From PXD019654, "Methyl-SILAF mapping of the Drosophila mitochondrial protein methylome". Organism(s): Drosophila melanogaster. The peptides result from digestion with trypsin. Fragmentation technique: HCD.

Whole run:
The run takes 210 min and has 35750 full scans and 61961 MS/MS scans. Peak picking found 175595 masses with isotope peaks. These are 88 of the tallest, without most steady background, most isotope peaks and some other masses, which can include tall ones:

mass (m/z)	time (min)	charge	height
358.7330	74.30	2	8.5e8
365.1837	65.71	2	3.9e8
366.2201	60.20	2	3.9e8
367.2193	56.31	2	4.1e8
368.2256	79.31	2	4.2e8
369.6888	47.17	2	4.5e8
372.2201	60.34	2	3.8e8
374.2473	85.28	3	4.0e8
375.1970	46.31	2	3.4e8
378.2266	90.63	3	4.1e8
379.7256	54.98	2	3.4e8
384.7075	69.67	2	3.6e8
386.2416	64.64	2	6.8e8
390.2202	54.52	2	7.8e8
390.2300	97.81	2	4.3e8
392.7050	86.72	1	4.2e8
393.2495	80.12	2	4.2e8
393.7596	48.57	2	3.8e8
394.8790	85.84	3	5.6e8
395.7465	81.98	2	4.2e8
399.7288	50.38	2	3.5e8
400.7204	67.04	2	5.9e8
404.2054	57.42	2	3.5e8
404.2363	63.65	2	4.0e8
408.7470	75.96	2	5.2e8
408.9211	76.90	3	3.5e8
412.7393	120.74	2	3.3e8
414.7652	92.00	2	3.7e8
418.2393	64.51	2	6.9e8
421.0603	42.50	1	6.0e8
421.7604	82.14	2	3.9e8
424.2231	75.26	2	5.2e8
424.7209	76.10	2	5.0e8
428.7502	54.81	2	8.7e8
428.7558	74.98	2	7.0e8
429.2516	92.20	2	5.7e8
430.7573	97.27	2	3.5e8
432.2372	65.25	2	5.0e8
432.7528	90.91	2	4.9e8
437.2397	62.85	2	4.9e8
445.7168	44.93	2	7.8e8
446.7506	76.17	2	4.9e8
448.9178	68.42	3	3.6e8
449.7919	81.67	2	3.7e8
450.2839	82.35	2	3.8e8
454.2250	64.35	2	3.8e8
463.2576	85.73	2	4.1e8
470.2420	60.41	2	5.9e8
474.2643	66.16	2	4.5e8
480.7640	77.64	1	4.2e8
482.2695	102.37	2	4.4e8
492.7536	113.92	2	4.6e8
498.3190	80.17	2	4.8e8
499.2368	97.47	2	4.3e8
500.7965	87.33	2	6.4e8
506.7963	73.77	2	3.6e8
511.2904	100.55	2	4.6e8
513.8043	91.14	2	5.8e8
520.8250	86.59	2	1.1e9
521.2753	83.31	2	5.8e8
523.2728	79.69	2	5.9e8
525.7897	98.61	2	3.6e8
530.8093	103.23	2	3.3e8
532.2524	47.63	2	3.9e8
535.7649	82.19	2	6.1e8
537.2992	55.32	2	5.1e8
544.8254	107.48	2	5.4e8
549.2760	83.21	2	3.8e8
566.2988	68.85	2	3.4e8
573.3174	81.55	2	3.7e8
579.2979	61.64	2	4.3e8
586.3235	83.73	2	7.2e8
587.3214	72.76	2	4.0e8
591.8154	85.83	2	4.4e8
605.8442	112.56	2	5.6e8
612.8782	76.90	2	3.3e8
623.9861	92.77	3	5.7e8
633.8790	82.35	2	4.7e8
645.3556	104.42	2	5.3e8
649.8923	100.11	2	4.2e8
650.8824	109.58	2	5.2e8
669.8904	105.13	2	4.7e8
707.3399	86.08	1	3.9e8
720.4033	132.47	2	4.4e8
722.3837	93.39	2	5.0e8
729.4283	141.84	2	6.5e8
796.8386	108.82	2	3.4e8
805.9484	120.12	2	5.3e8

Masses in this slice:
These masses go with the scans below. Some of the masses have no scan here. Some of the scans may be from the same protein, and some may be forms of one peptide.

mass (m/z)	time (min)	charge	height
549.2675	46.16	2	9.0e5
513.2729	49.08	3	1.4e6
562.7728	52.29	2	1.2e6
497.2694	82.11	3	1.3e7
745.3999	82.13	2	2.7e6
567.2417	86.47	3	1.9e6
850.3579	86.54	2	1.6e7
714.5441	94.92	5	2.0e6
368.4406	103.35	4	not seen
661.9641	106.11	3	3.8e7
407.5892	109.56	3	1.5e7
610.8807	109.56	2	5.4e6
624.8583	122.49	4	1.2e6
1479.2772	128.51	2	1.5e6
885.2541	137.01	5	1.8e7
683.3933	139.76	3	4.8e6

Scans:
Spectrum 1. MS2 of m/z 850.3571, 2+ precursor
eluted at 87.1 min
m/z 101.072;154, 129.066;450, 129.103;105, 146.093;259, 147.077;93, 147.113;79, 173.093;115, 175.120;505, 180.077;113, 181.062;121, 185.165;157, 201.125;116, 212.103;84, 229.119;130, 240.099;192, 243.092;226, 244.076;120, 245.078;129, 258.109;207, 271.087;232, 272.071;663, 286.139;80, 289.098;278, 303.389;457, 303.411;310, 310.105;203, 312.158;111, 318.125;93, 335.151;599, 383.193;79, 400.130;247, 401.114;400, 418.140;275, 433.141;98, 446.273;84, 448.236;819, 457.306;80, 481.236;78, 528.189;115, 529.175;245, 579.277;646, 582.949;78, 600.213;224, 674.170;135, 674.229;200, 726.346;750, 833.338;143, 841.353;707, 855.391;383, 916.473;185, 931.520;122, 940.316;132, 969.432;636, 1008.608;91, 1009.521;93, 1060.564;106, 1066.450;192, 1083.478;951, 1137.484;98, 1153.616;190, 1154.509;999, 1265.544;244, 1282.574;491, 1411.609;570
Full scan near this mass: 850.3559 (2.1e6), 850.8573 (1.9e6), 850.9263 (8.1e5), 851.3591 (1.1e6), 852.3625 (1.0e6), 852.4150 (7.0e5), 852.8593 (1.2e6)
Identified fragments: 175.120 y1, 335.151 y2, 448.236 y3, 579.277 y4, 726.346 y5, 855.391 y6, 969.432 y7, 1083.478 y8, 1154.509 y9, 1282.574 y10, 1411.609 y11, 289.098 b2, 418.140 b3, 318.125 y2-NH3, 1066.450 y8-NH3, 1137.484 y9-NH3, 1265.544 y10-NH3, 271.087 b2-H2O, 272.071 b2-NH3, 400.130 b3-H2O, 401.114 b3-NH3, 528.189 b4-H2O, 529.175 b4-NH3, 600.213 b5-NH3, 101.072 a1, 841.353 p-H2O^2+, 240.099 int. EQ-H2O, 258.109 int. EQ
Best hit: QC[+57.0215]EQANNEFMLC[+57.0215]R
Match confidence: 0.99
Competing matches: nothing close
From: NADH dehydrogenase [ubiquinone] 1 alpha subcomplex subunit 8 (CG3683-RA, B3DML8)

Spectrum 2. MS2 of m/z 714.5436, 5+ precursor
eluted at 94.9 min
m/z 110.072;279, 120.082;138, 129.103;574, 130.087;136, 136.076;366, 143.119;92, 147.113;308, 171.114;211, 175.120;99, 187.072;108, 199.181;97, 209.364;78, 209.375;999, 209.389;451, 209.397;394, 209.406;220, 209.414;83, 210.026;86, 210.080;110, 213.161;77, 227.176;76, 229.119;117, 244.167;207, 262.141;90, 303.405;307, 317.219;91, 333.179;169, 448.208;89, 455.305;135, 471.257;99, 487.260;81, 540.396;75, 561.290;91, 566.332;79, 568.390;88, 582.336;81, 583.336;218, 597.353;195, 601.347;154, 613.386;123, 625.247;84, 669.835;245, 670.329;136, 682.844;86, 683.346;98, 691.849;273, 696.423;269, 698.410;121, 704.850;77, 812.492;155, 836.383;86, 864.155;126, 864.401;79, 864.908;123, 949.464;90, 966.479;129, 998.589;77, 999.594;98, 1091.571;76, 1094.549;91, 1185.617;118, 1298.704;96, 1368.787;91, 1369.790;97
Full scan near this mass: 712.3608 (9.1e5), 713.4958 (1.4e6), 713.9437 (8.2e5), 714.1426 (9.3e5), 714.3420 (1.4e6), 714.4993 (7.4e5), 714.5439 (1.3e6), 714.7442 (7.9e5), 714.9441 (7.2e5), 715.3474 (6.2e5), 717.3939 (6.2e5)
Identified fragments: 147.113 y1, 262.141 y2, 333.179 y3, 448.208 y4, 561.290 y5, 966.479 y8, 1094.549 y9, 171.114 b2, 949.464 b8, 129.103 y1-H2O, 130.087 y1-NH3, 143.119 a2, 110.072 immonium H, 136.076 immonium Y
Best hit: IGEYDKDKPAENKDDETC[+57.0215]LIHQEYLLDADK at M+3
Match confidence: 0.80
Competing matches: IGEYDKDKPAEN[+0.9840]KDDETC[+57.0215]LIHQEYLLDADK at M+2 [0.05]
Either deamidation, or the instrument picked a heavier isotope.
From: Elongation factor Ts, mitochondrial (mEFTs, Q9VJC7)

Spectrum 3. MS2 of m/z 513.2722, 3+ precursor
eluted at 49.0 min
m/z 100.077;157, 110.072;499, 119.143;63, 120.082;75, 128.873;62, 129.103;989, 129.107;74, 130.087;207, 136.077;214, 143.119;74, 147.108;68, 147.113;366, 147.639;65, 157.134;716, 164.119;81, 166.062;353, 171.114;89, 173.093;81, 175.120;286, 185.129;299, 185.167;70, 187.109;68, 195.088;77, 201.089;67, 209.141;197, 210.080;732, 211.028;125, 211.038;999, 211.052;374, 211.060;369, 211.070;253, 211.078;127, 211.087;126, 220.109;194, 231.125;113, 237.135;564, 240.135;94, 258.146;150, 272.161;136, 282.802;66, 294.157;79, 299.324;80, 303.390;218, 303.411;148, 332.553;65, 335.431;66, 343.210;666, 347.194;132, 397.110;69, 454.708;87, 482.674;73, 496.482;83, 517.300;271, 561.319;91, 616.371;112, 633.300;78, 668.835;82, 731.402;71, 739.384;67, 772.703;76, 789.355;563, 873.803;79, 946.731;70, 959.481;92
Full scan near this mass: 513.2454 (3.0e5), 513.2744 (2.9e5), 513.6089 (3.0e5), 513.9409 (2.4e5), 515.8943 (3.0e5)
Identified fragments: 147.113 y1, 347.194 y3, 517.300 y5, 616.371 y6, 731.402 y7, 959.481 y9, 185.129 b2, 129.103 y1-H2O, 130.087 y1-NH3, 258.146 y2-H2O, 668.835 y12-NH3^2+, 561.319 b5-H2O, 157.134 a2, 110.072 immonium H
Best hit: ALEKHNNDVGLAEK
Match confidence: 0.99
Competing matches: nothing close
From: Elongation factor Ts, mitochondrial (mEFTs, Q9VJC7)

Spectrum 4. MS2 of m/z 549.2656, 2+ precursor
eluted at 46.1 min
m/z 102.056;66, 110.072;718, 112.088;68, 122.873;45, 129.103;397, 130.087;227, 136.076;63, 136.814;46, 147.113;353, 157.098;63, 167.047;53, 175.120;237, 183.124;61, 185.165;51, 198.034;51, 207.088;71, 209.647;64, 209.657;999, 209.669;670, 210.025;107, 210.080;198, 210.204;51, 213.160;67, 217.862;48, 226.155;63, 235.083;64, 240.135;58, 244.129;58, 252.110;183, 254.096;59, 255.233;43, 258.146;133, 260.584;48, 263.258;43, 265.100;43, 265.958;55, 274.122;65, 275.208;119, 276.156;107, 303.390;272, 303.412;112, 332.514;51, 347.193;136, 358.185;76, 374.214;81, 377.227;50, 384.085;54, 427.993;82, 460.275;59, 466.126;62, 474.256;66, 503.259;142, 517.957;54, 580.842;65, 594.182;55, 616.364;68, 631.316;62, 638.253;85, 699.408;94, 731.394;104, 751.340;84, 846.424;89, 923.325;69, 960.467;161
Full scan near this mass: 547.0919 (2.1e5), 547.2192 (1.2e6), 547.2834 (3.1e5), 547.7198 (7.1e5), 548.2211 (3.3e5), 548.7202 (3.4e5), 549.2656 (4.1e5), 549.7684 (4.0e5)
Compared with scan 3, the neutral mass is about 440.28 Da lighter. Shared peaks include scan 3's y1, y3, y6 and y7.
Identified fragments: 147.113 y1, 276.156 y2, 347.193 y3, 460.275 y4, 616.364 y6, 731.394 y7, 846.424 y8, 960.467 y9, 252.110 b2, 638.253 b6, 751.340 b7, 129.103 y1-H2O, 130.087 y1-NH3, 258.146 y2-H2O, 235.083 b2-NH3, 102.056 immonium E, 110.072 immonium H
Best hit: HNN[+0.9840]DVGLAEK
Match confidence: 0.98
Competing matches: nothing close
From: Elongation factor Ts, mitochondrial (mEFTs, Q9VJC7)

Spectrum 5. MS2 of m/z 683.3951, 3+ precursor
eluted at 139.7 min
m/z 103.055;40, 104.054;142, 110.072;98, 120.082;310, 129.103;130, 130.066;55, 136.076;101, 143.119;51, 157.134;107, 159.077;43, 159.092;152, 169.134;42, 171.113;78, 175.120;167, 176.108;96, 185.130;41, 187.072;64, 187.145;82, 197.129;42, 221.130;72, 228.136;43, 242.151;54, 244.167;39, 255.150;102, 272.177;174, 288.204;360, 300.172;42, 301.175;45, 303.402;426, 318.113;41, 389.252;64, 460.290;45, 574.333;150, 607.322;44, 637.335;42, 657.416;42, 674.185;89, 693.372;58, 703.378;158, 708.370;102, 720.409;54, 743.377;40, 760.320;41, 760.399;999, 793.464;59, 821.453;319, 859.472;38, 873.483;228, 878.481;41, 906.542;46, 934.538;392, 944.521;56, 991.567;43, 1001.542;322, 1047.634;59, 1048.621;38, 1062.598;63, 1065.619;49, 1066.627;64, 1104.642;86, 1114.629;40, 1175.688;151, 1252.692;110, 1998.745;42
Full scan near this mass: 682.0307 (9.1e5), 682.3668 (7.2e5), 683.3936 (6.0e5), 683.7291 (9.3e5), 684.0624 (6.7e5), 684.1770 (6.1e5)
Identified fragments: 175.120 y1, 288.204 y2, 389.252 y3, 460.290 y4, 574.333 y5, 703.378 y6, 760.399 y7, 873.483 y8, 944.521 y9, 1001.542 y10, 1114.629 y11, 637.335 b6, 708.370 b7, 821.453 b8, 934.538 b9, 1047.634 b10, 1104.642 b11, 1175.688 b12, 743.377 y7-NH3, 197.129 b2-H2O, 187.145 a2, 244.167 a3, 793.464 a8, 906.542 a9, 143.119 int. LG-CO, 157.134 int. LA-CO, 159.077 int. GE-CO, 171.113 int. LG, 185.130 int. LA, 187.072 int. GE, 242.151 int. IGA, 110.072 immonium H
Best hit: TLGDHLALLIGAIGENATIR
Match confidence: 0.90
Competing matches: nothing close
From: Elongation factor Ts, mitochondrial (mEFTs, Q9VJC7)

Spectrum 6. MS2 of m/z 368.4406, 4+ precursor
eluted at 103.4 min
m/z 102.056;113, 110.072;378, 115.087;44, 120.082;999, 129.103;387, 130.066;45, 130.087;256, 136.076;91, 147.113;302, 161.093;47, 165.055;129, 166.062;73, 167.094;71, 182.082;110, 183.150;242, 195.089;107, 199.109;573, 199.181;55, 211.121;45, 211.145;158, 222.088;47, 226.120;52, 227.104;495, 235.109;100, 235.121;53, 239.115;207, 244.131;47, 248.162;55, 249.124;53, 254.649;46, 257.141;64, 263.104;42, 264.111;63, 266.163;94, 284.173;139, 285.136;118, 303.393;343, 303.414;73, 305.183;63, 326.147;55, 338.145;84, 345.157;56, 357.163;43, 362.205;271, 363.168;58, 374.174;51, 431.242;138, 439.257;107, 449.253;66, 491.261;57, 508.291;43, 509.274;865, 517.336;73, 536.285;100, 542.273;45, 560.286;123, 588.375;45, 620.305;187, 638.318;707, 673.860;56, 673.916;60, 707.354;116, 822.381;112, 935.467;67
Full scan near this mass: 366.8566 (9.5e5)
Identified fragments: 147.113 y1, 284.173 y2, 431.242 y3, 560.286 y4, 707.354 y5, 822.381 y6, 935.467 y7, 326.147 b3, 536.285 b5, 129.103 y1-H2O, 130.087 y1-NH3, 266.163 y2-H2O, 542.273 y4-H2O, 161.093 a2, 508.291 a5, 439.257 int. PLLD, 449.253 int. THPL, 102.056 immonium E, 110.072 immonium H, 120.082 immonium F
Best hit: STHPLLDFEFHK
Match confidence: 0.99
Competing matches: nothing close
From: Elongation factor Ts, mitochondrial (mEFTs, Q9VJC7)

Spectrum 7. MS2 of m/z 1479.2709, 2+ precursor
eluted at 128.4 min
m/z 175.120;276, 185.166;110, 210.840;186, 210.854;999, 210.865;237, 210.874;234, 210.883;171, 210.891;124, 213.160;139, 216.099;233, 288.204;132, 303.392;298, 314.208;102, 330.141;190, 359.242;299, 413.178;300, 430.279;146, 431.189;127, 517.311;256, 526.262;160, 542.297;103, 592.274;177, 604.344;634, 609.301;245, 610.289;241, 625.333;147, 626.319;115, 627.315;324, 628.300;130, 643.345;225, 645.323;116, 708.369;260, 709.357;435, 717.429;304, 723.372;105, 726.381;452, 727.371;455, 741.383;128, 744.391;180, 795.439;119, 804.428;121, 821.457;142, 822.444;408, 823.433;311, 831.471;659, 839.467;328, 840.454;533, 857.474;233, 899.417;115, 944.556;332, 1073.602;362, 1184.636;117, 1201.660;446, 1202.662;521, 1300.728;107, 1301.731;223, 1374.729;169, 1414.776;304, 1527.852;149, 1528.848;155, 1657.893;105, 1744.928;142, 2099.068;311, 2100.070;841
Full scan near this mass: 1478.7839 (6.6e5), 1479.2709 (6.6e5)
Identified fragments: 175.120 y1, 288.204 y2, 359.242 y3, 430.279 y4, 517.311 y5, 604.344 y6, 717.429 y7, 831.471 y8, 944.556 y9, 1073.602 y10, 1201.660 y11, 1300.728 y12, 1528.848 y14, 1657.893 y15, 1744.928 y16, 2100.070 y19, 213.160 b2, 314.208 b3, 542.297 b5, 643.345 b6, 744.391 b7, 857.474 b8, 1184.636 y11-NH3, 625.333 b6-H2O, 626.319 b6-NH3, 726.381 b7-H2O, 727.371 b7-NH3, 839.467 b8-H2O, 840.454 b8-NH3, 185.166 a2, 216.099 int. TN, 330.141 int. TNN, 431.189 int. TNNT, 1202.662 y11 M+1, 1301.731 y12 M+1
Best hit: VITNNTTLPEESELN[+0.9840]VQELNLSSAALR at M+1
Match confidence: 0.75
Competing matches: VITNNTTLPEESELNVQELNLSSAALR at M+2 [0.15]
Either deamidation, or the instrument picked a heavier isotope.
From: NADH dehydrogenase [ubiquinone] 1 alpha subcomplex subunit 8 (CG3683-RA, B3DML8)

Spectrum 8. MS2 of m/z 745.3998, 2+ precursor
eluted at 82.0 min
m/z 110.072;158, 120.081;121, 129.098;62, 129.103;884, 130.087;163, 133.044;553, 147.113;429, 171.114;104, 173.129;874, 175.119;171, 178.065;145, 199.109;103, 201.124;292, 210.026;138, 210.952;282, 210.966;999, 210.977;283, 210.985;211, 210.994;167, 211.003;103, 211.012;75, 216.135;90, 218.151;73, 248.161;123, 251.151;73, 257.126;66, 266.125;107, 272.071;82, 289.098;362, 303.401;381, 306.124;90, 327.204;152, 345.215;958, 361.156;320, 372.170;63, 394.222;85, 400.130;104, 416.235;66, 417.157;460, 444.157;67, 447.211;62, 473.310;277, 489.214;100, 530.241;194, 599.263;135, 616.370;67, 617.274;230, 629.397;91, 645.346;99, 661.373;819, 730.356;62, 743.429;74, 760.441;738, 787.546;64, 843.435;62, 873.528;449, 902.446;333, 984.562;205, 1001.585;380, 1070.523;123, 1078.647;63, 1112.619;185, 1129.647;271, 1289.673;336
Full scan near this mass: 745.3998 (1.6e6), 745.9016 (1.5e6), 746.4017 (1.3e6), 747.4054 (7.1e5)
Identified fragments: 147.113 y1, 248.161 y2, 345.215 y3, 473.310 y4, 661.373 y6, 760.441 y7, 873.528 y8, 1001.585 y9, 1129.647 y10, 1289.673 y11, 645.346 y11^2+, 201.124 b2, 361.156 b3, 489.214 b4, 617.274 b5, 730.356 b6, 129.103 y1-H2O, 130.087 y1-NH3, 327.204 y3-H2O, 984.562 y9-NH3, 1112.619 y10-NH3, 599.263 b5-H2O, 173.129 a2, 171.114 int. PT-CO, 199.109 int. PT, 257.126 int. QQ, 289.098 int. C[+57.0215]Q, 416.235 int. VGMK, 417.157 int. C[+57.0215]QQ, 530.241 int. IC[+57.0215]QQ, 133.044 immonium C(cam)
Best hit: SIC[+57.0215]QQIVGMKPTK
Match confidence: 0.99
Competing matches: nothing close
From: Elongation factor Ts, mitochondrial (mEFTs, Q9VJC7)
Further peaks fit a co-eluting peptide: AGHKLHVFDISKPAC[+57.0215]DGLAAK/3 at m/z 745.73, with 218.151 y2, 266.125 b3, 394.222 b4, 743.429 b7, 902.446 y9

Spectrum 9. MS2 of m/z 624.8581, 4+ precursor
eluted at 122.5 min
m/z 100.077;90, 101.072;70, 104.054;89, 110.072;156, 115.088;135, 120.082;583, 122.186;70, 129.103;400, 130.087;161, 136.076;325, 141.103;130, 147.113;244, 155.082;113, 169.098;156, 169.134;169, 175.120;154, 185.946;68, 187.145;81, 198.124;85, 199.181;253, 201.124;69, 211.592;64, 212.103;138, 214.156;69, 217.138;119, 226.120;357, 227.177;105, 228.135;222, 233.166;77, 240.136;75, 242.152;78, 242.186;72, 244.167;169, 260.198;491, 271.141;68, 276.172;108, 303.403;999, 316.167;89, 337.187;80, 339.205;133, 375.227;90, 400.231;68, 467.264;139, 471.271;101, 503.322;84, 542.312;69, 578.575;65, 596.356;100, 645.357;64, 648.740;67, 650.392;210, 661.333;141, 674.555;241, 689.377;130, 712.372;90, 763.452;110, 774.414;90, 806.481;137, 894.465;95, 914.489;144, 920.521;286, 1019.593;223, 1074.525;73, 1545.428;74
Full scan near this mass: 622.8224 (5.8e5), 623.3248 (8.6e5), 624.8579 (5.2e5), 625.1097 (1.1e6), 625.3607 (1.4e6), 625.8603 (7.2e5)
Identified fragments: 147.113 y1, 260.198 y2, 375.227 y3, 503.322 y4, 650.392 y5, 806.481 y7, 920.521 y8, 1019.593 y9, 226.120 b2, 339.205 b3, 467.264 b4, 763.452 b7, 129.103 y1-H2O, 130.087 y1-NH3, 242.186 y2-H2O, 645.357 b13-H2O^2+, 198.124 a2, 240.136 int. APA, 271.141 int. VNG, 316.167 int. PAF, 337.187 int. PAPA, 101.072 immonium Q, 120.082 immonium F
Best hit: PQLQKPAPAFAGTAVVNGVFKDIK
Match confidence: 0.99
Competing matches: nothing close
From: Peroxiredoxin 2 (Prx2, Q9V3P0)

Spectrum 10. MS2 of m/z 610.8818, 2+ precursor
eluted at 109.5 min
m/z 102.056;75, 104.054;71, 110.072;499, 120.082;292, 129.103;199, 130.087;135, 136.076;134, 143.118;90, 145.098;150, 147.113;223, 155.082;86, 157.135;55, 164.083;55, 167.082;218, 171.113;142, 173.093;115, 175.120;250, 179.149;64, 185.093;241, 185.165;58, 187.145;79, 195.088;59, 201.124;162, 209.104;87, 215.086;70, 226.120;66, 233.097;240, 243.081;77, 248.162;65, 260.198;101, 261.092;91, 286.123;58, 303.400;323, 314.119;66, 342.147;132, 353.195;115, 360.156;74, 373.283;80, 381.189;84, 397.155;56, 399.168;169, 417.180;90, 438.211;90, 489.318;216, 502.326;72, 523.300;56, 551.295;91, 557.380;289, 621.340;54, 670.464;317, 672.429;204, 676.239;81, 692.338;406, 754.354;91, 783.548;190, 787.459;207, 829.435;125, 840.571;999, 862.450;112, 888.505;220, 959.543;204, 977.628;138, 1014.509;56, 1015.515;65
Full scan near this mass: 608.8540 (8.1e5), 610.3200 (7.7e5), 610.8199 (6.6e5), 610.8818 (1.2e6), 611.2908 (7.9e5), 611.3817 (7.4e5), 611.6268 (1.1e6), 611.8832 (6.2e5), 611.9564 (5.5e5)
Identified fragments: 175.120 y1, 557.380 y5, 670.464 y6, 783.548 y7, 840.571 y8, 977.628 y9, 489.318 y9^2+, 173.093 b2, 381.189 b4, 438.211 b5, 551.295 b6, 155.082 b2-H2O, 226.120 b3-H2O, 145.098 a2, 353.195 a4, 523.300 a6, 110.072 immonium H
Best hit: ATAHGLIGVLIR
Match confidence: 0.99
Competing matches: nothing close
From: Elongation factor Ts, mitochondrial (mEFTs, Q9VJC7)

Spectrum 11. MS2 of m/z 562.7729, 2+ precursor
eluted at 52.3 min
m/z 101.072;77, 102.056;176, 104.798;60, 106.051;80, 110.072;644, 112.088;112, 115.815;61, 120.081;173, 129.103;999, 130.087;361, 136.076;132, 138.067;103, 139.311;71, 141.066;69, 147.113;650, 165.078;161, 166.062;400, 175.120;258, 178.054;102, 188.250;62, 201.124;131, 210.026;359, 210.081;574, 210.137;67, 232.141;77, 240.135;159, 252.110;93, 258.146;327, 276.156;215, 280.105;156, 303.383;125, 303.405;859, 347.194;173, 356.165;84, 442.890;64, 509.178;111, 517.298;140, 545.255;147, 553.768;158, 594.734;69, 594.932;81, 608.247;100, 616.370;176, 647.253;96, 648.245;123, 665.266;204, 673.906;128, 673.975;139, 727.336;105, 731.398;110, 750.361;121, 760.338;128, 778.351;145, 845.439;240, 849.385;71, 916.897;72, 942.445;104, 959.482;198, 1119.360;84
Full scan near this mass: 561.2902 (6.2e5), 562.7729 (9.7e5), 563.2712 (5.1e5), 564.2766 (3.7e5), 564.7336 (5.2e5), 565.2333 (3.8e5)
Against scan 4, this peptide measures about 27.01 Da heavier. Shared peaks include scan 4's y1, y2, y3, y6 and y7. Shifted by that mass: that scan's b6 to 665.266, b7 to 778.351.
Identified fragments: 147.113 y1, 276.156 y2, 347.194 y3, 517.298 y5, 616.370 y6, 731.398 y7, 845.439 y8, 959.482 y9, 166.062 b1, 280.105 b2, 509.178 b4, 608.247 b5, 665.266 b6, 778.351 b7, 849.385 b8, 129.103 y1-H2O, 130.087 y1-NH3, 258.146 y2-H2O, 647.253 b6-H2O, 648.245 b6-NH3, 760.338 b7-H2O, 138.067 a1, 252.110 a2, 750.361 a7, 553.768 p-H2O^2+, 102.056 immonium E, 110.072 immonium H
Best hit: [+27.9949]-HNNDVGLAEK
Match confidence: 0.90
Competing matches: nothing close
From: Elongation factor Ts, mitochondrial (mEFTs, Q9VJC7)

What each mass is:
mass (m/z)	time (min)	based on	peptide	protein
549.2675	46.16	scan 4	HNN[+0.9840]DVGLAEK	mEFTs
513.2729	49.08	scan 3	ALEKHNNDVGLAEK	mEFTs
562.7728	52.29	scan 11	[+27.9949]-HNNDVGLAEK	mEFTs
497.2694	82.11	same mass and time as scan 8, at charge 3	SIC[+57.0215]QQIVGMKPTK	mEFTs
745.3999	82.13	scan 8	SIC[+57.0215]QQIVGMKPTK	mEFTs
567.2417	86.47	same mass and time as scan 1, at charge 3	QC[+57.0215]EQANNEFMLC[+57.0215]R	NADH dehydrogenase [ubiquinone] 1 alpha subcomplex subunit 8 (B3DML8)
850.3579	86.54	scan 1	QC[+57.0215]EQANNEFMLC[+57.0215]R	NADH dehydrogenase [ubiquinone] 1 alpha subcomplex subunit 8 (B3DML8)
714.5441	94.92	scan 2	IGEYDKDKPAENKDDETC[+57.0215]LIHQEYLLDADK at M+3 (uncertain)	mEFTs
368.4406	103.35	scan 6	STHPLLDFEFHK	mEFTs
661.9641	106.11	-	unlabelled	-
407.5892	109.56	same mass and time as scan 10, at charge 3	ATAHGLIGVLIR	mEFTs
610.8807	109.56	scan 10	ATAHGLIGVLIR	mEFTs
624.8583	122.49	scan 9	PQLQKPAPAFAGTAVVNGVFKDIK	Prx2
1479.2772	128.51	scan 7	VITNNTTLPEESELN[+0.9840]VQELNLSSAALR at M+1 (uncertain)	NADH dehydrogenase [ubiquinone] 1 alpha subcomplex subunit 8 (B3DML8)
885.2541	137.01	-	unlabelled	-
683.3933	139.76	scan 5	TLGDHLALLIGAIGENATIR	mEFTs

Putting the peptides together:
- Scans 1 and 7: 2 peptides of NADH dehydrogenase [ubiquinone] 1 alpha subcomplex subunit 8 (CG3683-RA, B3DML8). These scans cover residues 27-53 and 62-74 of its 200 residues.
- Scans 2, 3, 4, 5, 6, 8, 10 and 11: 7 peptides of Elongation factor Ts, mitochondrial (mEFTs, Q9VJC7). These scans cover residues 49-62, 83-94, 160-179 and 223-277 of its 318 residues.